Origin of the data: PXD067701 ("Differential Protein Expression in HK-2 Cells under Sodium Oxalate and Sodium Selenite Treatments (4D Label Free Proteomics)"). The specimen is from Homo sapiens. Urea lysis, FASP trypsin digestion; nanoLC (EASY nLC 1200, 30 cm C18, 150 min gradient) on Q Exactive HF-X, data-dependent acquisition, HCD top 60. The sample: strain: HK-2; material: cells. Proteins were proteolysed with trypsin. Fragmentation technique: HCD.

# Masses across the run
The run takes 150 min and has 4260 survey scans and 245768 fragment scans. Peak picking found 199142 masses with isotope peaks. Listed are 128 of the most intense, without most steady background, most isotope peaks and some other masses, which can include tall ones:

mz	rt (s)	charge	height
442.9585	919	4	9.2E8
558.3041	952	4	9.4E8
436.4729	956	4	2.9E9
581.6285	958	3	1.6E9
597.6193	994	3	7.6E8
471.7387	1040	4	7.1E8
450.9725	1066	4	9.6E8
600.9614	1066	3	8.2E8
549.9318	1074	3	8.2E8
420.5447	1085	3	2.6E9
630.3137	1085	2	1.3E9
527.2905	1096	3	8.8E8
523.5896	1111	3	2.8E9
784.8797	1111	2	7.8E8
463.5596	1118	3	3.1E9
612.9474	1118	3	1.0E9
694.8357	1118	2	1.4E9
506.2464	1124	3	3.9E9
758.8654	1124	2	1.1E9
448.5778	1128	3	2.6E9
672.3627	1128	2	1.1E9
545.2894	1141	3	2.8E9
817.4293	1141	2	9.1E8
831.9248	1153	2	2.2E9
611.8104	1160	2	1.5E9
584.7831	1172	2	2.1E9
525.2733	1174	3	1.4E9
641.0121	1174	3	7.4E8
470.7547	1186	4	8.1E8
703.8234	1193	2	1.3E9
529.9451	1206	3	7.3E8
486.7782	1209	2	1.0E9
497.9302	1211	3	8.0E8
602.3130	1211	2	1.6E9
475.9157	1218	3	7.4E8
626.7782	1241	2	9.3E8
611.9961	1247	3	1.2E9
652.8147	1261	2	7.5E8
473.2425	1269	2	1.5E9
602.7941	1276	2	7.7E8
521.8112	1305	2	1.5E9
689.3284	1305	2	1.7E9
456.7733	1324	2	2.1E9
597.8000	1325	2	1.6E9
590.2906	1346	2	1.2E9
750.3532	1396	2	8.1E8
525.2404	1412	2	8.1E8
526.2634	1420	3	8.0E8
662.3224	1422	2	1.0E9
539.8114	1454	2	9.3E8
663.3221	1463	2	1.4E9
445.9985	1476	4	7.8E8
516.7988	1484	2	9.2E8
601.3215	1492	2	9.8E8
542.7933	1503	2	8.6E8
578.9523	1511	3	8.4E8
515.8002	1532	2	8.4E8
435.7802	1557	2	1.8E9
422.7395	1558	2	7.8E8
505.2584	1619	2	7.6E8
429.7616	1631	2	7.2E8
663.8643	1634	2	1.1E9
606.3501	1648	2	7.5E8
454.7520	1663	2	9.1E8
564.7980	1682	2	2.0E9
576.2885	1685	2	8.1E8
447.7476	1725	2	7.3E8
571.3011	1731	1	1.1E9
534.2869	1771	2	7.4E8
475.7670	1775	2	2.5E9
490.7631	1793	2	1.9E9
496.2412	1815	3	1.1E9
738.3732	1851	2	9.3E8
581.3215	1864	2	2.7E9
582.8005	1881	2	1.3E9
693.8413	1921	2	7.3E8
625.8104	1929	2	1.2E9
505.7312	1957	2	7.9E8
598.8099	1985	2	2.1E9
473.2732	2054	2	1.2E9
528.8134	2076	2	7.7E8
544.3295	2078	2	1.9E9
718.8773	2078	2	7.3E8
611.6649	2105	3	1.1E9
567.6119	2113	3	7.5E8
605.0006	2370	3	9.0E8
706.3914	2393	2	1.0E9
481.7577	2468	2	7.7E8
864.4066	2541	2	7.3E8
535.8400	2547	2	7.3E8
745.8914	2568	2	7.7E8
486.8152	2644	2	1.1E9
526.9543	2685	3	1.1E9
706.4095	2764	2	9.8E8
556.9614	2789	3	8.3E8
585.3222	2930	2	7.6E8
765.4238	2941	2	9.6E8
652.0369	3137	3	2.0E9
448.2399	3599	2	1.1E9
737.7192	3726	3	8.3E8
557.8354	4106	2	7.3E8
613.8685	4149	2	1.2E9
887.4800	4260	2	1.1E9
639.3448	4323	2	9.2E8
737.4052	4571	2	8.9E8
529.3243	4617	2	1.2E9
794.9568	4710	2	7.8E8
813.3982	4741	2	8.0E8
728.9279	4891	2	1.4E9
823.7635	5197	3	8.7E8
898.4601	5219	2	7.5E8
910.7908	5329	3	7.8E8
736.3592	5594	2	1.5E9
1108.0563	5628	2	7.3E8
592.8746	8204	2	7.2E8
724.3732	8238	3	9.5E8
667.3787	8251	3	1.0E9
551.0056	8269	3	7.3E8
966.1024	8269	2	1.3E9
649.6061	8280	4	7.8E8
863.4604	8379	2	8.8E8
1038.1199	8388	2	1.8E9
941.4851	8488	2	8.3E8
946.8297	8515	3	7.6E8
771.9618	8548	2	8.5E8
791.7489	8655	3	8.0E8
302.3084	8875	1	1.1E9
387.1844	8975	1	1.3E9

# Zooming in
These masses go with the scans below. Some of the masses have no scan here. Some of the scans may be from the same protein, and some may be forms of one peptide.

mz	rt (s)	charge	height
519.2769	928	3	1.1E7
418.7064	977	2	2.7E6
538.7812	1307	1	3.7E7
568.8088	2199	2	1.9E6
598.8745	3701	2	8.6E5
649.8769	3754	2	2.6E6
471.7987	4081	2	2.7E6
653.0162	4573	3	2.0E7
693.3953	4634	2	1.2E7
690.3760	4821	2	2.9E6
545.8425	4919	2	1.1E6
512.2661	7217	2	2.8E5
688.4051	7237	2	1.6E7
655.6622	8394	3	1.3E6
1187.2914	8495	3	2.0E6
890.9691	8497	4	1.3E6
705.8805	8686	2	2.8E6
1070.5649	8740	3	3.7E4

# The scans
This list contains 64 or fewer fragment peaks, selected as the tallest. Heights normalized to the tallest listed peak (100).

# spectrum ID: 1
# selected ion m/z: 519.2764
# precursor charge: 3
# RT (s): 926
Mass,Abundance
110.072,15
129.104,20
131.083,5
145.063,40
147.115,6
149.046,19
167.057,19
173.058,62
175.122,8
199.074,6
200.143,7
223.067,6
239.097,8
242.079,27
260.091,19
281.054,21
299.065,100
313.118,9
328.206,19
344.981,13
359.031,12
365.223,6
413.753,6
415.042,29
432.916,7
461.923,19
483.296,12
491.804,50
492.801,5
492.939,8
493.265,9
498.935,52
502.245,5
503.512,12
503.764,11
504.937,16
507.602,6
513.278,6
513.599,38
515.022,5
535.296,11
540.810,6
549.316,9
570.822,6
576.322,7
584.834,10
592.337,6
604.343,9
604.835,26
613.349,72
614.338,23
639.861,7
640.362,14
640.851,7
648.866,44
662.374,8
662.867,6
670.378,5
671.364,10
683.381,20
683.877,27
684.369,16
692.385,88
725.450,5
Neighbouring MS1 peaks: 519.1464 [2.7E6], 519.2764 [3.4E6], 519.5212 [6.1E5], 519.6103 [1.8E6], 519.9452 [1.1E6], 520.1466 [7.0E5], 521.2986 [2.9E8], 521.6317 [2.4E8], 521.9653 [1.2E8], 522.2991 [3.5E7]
Suggested sequence: (carb)-ESAGADTRPTVRPR - 0.90
Protein: NADH dehydrogenase [ubiquinone] iron-sulfur protein 3, mitochondrial (NDUFS3, O75489)
Fragment annotation:
145.063: a1
173.058: b1
175.122: y1
242.079: b2-18
260.091: b2
313.118: b3-18
432.916: y12(3+)
461.923: y13(3+)
483.296: y8-17(2+)
491.804: y8(2+)
513.599: parent-17(3+)
540.810: y9-17(2+)
549.316: y9(2+)
576.322: y10-17(2+)
584.834: y10(2+)
604.343: y11-18(2+)
604.835: y11-17(2+)
613.349: y11(2+)
639.861: y12-18(2+)
648.866: y12(2+)
683.381: y13-18(2+)
683.877: y13-17(2+)
692.385: y13(2+)
725.450: y6

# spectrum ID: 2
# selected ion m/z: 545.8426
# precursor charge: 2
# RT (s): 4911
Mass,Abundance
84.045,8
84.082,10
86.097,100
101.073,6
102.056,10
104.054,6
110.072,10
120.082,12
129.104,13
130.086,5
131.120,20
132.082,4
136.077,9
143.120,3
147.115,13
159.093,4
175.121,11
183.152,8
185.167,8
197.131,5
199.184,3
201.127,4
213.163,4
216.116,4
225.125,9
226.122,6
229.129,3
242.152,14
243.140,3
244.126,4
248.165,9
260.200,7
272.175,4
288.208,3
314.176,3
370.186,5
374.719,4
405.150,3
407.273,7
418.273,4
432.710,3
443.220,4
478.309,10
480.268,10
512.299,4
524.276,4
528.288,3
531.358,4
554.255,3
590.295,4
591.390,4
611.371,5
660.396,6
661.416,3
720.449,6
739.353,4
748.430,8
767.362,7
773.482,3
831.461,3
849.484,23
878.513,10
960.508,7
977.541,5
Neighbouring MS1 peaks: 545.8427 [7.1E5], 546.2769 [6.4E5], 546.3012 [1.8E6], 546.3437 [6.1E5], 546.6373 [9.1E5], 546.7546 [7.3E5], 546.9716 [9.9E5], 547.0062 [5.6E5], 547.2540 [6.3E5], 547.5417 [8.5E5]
Suggested sequence: not identified

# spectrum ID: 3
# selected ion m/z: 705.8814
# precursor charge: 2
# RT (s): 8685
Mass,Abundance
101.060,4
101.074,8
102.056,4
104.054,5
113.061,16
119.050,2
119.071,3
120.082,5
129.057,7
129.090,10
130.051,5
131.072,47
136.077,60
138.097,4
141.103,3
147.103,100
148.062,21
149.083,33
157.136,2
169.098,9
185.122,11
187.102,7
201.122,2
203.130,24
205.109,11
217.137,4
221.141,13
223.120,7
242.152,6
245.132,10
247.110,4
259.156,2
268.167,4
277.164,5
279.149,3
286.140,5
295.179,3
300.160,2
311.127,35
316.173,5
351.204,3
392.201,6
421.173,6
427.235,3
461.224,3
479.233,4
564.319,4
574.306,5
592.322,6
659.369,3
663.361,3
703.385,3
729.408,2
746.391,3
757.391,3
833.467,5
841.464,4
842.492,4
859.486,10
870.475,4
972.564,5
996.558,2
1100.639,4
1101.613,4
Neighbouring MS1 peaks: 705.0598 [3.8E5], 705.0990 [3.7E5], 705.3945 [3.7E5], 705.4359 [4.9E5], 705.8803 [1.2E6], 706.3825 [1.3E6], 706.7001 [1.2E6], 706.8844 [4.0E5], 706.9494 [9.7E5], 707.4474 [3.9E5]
Suggested sequence: APVPFFSLLQYE - 0.99
Protein: Adenine phosphoribosyltransferase (APRT, P07741)
Fragment annotation:
102.056: imm. E
120.082: imm. F
130.051: y1-18
136.077: imm. Y
141.103: a2
148.062: y1
169.098: b2
268.167: b3
311.127: y2
392.201: int(PFF)
421.173: y3-18
479.233: int(PFFS)
592.322: int(PFFSL)
659.369: b6
746.391: b7
841.464: b8-18
859.486: b8
972.564: b9
1100.639: b10

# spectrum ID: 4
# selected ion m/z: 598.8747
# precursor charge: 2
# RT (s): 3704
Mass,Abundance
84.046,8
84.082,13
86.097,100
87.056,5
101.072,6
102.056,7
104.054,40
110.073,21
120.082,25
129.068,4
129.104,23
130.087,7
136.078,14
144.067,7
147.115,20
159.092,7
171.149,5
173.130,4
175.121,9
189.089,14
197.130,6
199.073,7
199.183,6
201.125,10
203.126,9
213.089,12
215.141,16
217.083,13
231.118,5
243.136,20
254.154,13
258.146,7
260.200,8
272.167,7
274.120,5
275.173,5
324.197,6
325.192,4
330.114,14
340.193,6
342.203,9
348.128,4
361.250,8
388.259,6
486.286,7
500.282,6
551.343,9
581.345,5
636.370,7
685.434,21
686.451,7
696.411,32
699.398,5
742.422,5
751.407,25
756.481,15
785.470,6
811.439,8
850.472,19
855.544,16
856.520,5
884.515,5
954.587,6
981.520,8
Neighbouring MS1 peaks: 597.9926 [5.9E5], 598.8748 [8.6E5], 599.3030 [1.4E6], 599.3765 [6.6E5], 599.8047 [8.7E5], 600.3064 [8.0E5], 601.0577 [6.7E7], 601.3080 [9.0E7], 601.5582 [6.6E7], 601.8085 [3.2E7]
Suggested sequence: ELVVAPAGVTLK - 0.99
Protein: Inosine-5'-monophosphate dehydrogenase 1 (IMPDH1, P20839)
Fragment annotation:
84.046: imm. E-18
84.082: imm. K-17
86.097: imm. L/I
102.056: a1
129.104: y1-18
130.087: y1-17
147.115: y1
215.141: a2
243.136: b2
258.146: int(GVT)
260.200: y2
324.197: b3-18
325.192: int(PAGV)
342.203: b3
361.250: y3
685.434: y7
756.481: y8
855.544: y9

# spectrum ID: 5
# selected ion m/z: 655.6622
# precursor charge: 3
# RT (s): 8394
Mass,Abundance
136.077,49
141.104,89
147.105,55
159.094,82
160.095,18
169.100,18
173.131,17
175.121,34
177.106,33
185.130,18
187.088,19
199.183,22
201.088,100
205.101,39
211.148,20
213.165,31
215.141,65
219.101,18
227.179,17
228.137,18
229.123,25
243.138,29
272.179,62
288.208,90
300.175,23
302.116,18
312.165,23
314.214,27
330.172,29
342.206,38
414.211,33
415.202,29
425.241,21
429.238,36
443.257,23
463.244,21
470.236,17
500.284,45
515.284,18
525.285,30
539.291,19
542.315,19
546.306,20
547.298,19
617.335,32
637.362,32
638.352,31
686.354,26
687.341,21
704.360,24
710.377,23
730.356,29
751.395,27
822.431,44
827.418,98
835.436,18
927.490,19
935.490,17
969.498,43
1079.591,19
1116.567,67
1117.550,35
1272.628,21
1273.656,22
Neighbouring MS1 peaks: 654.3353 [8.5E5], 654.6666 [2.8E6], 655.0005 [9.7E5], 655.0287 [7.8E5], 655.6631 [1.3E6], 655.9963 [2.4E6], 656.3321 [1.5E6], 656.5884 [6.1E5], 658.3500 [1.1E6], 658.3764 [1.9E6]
Suggested sequence: IWDMFGVFFANHPDLR - 0.99
Protein: NADH dehydrogenase [ubiquinone] iron-sulfur protein 3, mitochondrial (NDUFS3, O75489)
Fragment annotation:
159.094: imm. W
160.095: imm. W isotope
175.121: y1
272.179: a2
288.208: y2
300.175: b2
415.202: b3
500.284: y4
710.377: y12(2+)
751.395: y6
822.431: y7
969.498: y8
1116.567: y9

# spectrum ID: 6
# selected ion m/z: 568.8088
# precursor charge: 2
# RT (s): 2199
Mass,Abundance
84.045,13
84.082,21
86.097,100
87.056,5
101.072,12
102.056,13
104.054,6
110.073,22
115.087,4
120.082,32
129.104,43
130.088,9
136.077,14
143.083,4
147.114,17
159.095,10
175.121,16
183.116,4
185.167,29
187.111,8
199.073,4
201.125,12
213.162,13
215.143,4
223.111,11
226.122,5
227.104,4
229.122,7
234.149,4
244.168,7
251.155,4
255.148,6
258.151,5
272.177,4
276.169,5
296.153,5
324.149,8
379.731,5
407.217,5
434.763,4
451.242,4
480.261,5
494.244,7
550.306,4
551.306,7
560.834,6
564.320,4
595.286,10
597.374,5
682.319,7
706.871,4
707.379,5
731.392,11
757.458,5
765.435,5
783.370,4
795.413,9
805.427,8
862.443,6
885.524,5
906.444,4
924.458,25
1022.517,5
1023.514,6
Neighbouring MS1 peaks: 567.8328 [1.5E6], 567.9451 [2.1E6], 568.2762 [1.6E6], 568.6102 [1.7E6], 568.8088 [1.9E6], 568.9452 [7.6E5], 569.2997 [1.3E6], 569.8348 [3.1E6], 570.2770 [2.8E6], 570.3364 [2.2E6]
Suggested sequence: IVESLDASFR - 0.99
Protein: Translocon-associated protein subunit alpha (SSR1, P43307)
Fragment annotation:
84.045: imm. E-18
86.097: imm. L/I
102.056: imm. E
120.082: imm. F
175.121: y1
185.167: a2
213.162: b2
480.261: y4
595.286: y5
795.413: y7
906.444: y8-18
924.458: y8
1023.514: y9

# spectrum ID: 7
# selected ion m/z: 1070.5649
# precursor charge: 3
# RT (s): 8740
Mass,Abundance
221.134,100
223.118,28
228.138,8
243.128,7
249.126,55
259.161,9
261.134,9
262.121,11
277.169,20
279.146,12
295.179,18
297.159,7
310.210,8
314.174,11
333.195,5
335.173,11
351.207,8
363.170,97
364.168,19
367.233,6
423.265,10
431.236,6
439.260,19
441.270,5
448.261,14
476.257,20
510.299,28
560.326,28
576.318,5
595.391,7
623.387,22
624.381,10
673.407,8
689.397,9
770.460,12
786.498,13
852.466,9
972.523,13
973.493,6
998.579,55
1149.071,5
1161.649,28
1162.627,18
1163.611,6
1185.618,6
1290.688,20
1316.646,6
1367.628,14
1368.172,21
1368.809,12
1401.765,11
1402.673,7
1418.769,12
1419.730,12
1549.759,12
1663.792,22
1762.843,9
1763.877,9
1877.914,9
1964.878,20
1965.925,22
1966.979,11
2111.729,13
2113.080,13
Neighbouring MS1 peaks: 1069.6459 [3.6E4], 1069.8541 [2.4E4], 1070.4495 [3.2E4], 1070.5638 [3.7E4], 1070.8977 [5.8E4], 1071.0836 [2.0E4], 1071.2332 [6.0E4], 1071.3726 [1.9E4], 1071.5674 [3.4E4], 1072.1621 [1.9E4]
Suggested sequence: TFNLPVLEALFSDVNMQEYPDLIHIYK - 0.99
Protein: Nuclear autoantigen Sp-100 (SP100, P23497)
Fragment annotation:
221.134: a2
249.126: b2
314.174: int(LEA)
335.173: a3
363.170: b3
423.265: y3
439.260: int(PVLE)
448.261: a4
476.257: b4
510.299: int(PVLEA)
560.326: y4
576.318: int(PDLIH)
623.387: int(PVLEAL)
673.407: y5
786.498: y6
998.579: y8
1161.649: y9
1290.688: y10
1418.769: y11
1877.914: y15

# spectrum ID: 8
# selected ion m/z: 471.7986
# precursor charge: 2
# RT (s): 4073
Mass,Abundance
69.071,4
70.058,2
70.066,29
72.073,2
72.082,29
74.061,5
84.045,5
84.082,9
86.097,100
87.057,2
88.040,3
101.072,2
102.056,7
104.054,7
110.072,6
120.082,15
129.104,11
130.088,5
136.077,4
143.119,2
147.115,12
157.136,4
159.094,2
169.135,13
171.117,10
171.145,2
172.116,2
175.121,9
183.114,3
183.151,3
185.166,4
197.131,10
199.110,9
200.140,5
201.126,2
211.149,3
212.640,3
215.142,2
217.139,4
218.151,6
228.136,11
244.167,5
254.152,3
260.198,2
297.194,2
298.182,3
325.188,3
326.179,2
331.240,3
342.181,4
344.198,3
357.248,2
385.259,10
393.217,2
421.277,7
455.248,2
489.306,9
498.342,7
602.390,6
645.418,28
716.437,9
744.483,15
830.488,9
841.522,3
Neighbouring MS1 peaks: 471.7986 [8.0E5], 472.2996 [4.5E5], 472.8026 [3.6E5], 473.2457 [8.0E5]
Suggested sequence: TPVFIPLR - 0.90; or TPVTLKQR - 0.05
More than one sequence is compatible with the scan.
Protein: Kynurenine--oxoglutarate transaminase 3 (KYAT3, Q6YP21)
Fragment annotation, taking the likeliest candidate:
70.066: imm. P
72.082: imm. V
74.061: a1
86.097: imm. L/I
120.082: imm. F
169.135: int(PV-28)
171.117: a2
175.121: y1
197.131: int(PV)
199.110: b2
298.182: b3
344.198: int(PVF)
385.259: y3
498.342: y4
645.418: y5
744.483: y6

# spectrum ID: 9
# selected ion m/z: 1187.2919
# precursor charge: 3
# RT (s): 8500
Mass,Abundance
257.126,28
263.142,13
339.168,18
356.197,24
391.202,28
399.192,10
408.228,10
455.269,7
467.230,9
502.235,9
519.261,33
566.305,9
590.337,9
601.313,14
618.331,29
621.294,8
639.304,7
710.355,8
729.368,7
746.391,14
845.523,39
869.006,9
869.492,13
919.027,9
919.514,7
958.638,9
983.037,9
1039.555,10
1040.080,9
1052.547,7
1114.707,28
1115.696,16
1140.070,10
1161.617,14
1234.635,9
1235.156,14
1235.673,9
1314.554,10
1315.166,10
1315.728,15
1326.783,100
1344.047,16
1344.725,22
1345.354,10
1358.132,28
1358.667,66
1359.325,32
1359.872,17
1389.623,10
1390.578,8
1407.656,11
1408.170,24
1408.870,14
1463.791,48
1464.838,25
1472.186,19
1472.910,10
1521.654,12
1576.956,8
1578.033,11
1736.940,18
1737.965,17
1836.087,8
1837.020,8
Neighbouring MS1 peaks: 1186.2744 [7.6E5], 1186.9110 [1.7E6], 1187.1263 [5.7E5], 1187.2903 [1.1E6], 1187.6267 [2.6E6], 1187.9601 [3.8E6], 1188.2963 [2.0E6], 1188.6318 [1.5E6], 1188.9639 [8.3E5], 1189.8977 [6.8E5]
Suggested sequence: YVQQVQVSC(cam)FNELEVC(cam)IHPDGVIPVLTFLR - 0.90
Protein: NADH dehydrogenase [ubiquinone] iron-sulfur protein 3, mitochondrial (NDUFS3, O75489)
Fragment annotation:
263.142: b2
356.197: int(VQQ)
391.202: b3
502.235: b4-17
519.261: b4
590.337: a5
601.313: b5-17
618.331: b5
729.368: b6-17
746.391: b6
845.523: y7
983.037: y17(2+)
1114.707: y10
1234.635: y21(2+)
1326.783: y12
1358.132: b23(2+)
1576.956: y14
1736.940: y15

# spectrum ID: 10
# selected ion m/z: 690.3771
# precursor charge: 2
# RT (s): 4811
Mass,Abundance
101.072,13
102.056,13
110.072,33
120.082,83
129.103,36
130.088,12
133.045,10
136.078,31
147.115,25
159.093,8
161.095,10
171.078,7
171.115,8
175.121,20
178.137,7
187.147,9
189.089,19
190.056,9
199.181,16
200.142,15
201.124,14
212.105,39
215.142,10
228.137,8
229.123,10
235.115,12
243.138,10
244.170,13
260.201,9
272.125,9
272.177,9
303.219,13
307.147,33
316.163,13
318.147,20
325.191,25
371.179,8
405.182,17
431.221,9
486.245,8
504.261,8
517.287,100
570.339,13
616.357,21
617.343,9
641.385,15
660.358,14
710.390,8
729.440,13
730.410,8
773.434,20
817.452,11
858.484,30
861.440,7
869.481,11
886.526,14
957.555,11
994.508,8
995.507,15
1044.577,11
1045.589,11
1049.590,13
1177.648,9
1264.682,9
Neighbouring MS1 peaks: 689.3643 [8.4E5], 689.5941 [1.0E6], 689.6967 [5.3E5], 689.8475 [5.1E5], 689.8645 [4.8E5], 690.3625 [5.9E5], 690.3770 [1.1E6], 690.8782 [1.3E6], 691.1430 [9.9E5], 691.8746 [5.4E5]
Suggested sequence: STFSVEIVPIC(cam)K - 0.99
Protein: 60S ribosomal export protein NMD3 (NMD3, Q96D46)
Fragment annotation:
102.056: imm. E
120.082: imm. F
129.103: y1-18
130.088: y1-17
133.045: imm. C(cam)
147.115: y1
161.095: a2
171.078: b2-18
189.089: b2
307.147: y2
318.147: b3-18
371.179: int(PIC(cam))
405.182: b4-18
517.287: y4
616.357: y5
729.440: y6
858.484: y7
957.555: y8

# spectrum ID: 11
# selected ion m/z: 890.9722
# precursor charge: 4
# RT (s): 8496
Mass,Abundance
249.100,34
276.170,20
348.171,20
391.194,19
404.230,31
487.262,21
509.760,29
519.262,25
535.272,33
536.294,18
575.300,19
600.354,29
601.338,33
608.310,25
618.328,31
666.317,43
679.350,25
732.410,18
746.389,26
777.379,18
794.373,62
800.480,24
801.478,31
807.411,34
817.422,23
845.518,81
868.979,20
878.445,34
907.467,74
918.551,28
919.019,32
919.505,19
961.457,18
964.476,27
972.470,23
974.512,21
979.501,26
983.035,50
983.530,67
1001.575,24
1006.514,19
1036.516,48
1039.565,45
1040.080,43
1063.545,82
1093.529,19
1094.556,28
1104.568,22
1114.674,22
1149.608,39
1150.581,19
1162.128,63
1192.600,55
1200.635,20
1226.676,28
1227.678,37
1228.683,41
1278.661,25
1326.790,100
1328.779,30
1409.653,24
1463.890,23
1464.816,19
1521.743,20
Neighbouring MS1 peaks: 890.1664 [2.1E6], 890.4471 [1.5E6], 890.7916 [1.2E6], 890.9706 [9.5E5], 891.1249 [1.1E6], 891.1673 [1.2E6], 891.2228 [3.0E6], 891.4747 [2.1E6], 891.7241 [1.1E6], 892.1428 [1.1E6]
Suggested sequence: YVQQVQVSC(cam)FNELEVC(cam)IHPDGVIPVLTFLR picked at isotope +1 - 0.90
Protein: NADH dehydrogenase [ubiquinone] iron-sulfur protein 3, mitochondrial (NDUFS3, O75489)
Fragment annotation:
391.194: b3
519.262: b4
618.328: b5
732.410: y13(2+)
746.389: b6
845.518: y7
868.979: y15(2+)
974.512: y17-17(2+)
983.035: y17(2+)
983.530: y17(2+) isotope
1039.565: y18(2+)
1326.790: y12

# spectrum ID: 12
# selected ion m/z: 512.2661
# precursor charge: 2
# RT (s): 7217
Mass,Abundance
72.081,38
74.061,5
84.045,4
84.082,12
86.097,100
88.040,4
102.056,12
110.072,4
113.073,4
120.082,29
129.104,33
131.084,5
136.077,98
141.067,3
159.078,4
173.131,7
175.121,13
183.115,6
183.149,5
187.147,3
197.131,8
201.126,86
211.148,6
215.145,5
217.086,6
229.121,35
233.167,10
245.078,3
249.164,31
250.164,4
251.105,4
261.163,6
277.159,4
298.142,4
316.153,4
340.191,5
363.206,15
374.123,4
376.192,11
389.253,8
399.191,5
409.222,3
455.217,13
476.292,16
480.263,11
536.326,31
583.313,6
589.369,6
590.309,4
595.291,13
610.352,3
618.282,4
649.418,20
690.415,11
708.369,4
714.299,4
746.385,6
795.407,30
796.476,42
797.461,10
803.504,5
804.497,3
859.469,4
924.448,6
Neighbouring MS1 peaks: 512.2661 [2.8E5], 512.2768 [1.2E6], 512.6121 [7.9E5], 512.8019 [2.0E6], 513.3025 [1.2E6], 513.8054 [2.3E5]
Relative to scan 6, the neutral mass is about 113.09 Da lighter. Recurring here: scan 6's y1, y4, y5, y7 and y8.
Suggested sequence: VESLDASFR - 0.99
Protein: Translocon-associated protein subunit alpha (SSR1, P43307)
Fragment annotation:
72.081: imm. V
84.045: imm. E-18
86.097: imm. L/I
88.040: imm. D
102.056: imm. E
120.082: imm. F
131.084: int(AS-28)
141.067: int(AS-18)
159.078: int(AS)
175.121: y1
201.126: a2
217.086: int(ES)
229.121: b2
298.142: y5(2+)
316.153: b3
409.222: y3
480.263: y4
595.291: y5
708.369: y6
795.407: y7
924.448: y8

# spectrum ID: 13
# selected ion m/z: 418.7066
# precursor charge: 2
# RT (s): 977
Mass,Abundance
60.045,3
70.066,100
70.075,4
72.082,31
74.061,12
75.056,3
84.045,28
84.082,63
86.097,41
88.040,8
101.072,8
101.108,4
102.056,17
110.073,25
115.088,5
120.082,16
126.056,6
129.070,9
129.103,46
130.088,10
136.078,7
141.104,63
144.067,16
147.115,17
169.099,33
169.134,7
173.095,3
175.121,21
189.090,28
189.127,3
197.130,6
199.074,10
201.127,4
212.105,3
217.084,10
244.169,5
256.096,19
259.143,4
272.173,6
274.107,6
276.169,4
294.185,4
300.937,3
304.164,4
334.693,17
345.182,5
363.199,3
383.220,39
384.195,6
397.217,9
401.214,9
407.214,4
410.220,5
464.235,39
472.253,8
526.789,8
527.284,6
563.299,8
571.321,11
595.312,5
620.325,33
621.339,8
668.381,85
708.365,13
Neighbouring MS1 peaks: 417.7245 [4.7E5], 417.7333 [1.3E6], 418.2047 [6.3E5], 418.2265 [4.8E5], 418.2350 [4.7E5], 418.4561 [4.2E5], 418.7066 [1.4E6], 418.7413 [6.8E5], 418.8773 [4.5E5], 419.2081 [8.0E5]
Suggested sequence: DTGVGMTR - 0.99
Protein: Endoplasmin (HSP90B1, P14625)
Fragment annotation:
72.082: imm. V
74.061: imm. T
88.040: a1
175.121: y1
189.090: a2
199.074: b2-18
217.084: b2
256.096: b3-18
259.143: y2-17
274.107: b3
276.169: y2
407.214: y3
464.235: y4
563.299: y5
620.325: y6

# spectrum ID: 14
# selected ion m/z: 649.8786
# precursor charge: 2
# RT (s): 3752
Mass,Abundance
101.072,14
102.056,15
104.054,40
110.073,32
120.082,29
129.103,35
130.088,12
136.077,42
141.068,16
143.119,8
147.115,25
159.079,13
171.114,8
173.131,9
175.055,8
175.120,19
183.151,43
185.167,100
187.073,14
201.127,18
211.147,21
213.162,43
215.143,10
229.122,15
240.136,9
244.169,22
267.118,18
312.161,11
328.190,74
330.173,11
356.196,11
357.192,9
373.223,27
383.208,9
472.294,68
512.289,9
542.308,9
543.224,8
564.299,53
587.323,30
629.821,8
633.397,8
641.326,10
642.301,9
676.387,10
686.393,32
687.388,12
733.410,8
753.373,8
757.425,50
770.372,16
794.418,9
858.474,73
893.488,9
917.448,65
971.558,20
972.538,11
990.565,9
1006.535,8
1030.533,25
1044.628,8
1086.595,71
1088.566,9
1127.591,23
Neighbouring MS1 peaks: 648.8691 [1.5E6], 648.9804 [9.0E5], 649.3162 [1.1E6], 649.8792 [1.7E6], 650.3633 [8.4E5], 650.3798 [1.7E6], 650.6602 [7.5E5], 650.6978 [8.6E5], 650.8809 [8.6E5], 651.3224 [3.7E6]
Suggested sequence: LVDLTAVDVPTR - 0.99
Protein: NADH dehydrogenase [ubiquinone] iron-sulfur protein 3, mitochondrial (NDUFS3, O75489)
Fragment annotation:
143.119: int(AV-28)
171.114: int(AV)
175.120: y1
185.167: a2
213.162: b2
215.143: int(LT)
229.122: int(DL)
328.190: b3
356.196: y3-17
373.223: y3
472.294: y4
587.323: y5
686.393: y6
757.425: y7
858.474: y8
971.558: y9
1086.595: y10

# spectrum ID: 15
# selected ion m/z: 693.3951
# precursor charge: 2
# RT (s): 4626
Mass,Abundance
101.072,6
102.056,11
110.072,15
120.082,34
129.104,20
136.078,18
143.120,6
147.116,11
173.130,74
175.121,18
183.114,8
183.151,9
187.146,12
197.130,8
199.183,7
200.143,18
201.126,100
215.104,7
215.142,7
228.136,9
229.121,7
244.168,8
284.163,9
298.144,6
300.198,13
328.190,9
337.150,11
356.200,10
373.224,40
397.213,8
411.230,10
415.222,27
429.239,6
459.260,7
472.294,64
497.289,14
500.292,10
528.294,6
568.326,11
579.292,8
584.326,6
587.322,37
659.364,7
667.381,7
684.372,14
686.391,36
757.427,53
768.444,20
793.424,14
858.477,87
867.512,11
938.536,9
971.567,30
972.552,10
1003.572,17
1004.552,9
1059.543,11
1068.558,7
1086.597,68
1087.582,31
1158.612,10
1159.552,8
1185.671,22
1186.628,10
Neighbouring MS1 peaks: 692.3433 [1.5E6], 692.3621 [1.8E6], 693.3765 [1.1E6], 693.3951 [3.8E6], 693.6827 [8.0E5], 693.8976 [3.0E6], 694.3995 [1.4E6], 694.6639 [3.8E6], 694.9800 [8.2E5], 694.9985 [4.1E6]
Against scan 14, this peptide measures about 87.03 Da heavier. Recurring here: scan 14's y3, y4, y5, y6, y7, y8, y9 and y10. Shifted by that mass: scan 14's b2 to 300.198 (b3 here), b3 to 415.222 (b4 here).
Suggested sequence: SLVDLTAVDVPTR - 0.99
Protein: NADH dehydrogenase [ubiquinone] iron-sulfur protein 3, mitochondrial (NDUFS3, O75489)
Fragment annotation:
173.130: a2
175.121: y1
183.114: b2-18
187.146: int(LT-28)
197.130: int(VP)
201.126: b2
215.104: int(VD)
215.142: int(LT)
229.121: int(DL)
300.198: b3
328.190: int(LVD)
356.200: y3-17
373.224: y3
397.213: b4-18
411.230: int(VDVP)
415.222: b4
429.239: int(VDLT)
472.294: y4
584.326: y11-18(2+)
587.322: y5
686.391: y6
757.427: y7
858.477: y8
971.567: y9
1086.597: y10
1185.671: y11

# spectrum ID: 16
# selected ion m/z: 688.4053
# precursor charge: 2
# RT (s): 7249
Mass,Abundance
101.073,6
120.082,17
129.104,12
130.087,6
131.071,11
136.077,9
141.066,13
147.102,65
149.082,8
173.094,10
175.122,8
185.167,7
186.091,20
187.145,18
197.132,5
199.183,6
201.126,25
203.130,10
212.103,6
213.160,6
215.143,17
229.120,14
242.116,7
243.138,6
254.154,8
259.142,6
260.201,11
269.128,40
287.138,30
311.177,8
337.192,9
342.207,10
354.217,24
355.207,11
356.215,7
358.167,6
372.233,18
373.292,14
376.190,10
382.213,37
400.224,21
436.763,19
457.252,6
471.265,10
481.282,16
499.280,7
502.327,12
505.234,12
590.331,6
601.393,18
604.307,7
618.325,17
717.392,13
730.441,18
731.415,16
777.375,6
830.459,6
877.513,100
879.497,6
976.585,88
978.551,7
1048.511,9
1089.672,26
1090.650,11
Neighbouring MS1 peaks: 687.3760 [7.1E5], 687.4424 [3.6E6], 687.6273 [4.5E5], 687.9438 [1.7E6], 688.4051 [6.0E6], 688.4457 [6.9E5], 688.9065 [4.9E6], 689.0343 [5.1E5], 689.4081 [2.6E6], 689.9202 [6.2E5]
Suggested sequence: GGATLVFEVELLK - 0.99
Protein: Peptidyl-prolyl cis-trans isomerase FKBP2 (FKBP2, P26885)
Fragment annotation:
120.082: imm. F
129.104: y1-18
130.087: y1-17
173.094: int(AT)
185.167: int(LV-28)
186.091: b3
187.145: int(TL-28)
197.132: int(TL-18)
201.126: int(EV-28)
213.160: int(LV)
215.143: int(TL)
229.120: int(EV)
243.138: int(EL)
259.142: a4
260.201: y2
269.128: b4-18
287.138: b4
342.207: int(VEL)
358.167: int(EVE)
373.292: y3
376.190: int(VFE)
382.213: b5-18
400.224: b5
481.282: b6-18
502.327: y4
505.234: int(FEVE)
601.393: y5
730.441: y6
877.513: y7
976.585: y8
1089.672: y9

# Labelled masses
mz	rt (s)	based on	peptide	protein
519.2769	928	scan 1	(carb)-ESAGADTRPTVRPR	NDUFS3
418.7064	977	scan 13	DTGVGMTR	HSP90B1
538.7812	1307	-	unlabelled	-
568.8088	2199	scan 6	IVESLDASFR	SSR1
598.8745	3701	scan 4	ELVVAPAGVTLK	IMPDH1
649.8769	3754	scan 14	LVDLTAVDVPTR	NDUFS3
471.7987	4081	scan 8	TPVFIPLR	KYAT3
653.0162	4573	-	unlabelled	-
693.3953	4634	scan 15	SLVDLTAVDVPTR	NDUFS3
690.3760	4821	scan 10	STFSVEIVPIC(cam)K	NMD3
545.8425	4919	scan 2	unlabelled	-
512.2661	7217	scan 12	VESLDASFR	SSR1
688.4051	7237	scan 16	GGATLVFEVELLK	FKBP2
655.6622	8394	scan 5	IWDMFGVFFANHPDLR	NDUFS3
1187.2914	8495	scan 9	YVQQVQVSC(cam)FNELEVC(cam)IHPDGVIPVLTFLR	NDUFS3
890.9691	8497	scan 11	YVQQVQVSC(cam)FNELEVC(cam)IHPDGVIPVLTFLR picked at isotope +1	NDUFS3
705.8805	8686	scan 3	APVPFFSLLQYE	APRT
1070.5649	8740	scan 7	TFNLPVLEALFSDVNMQEYPDLIHIYK	SP100

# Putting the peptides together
- Scans 1, 5, 9, 11, 14 and 15: 5 peptides of NADH dehydrogenase [ubiquinone] iron-sulfur protein 3, mitochondrial (NDUFS3, O75489). These scans cover residues 37-50, 72-101, 110-122 and 170-185 of its 264 residues.
- Scans 6 and 12: 2 peptides of Translocon-associated protein subunit alpha (SSR1, P43307). These scans cover residues 116-125 of its 286 residues.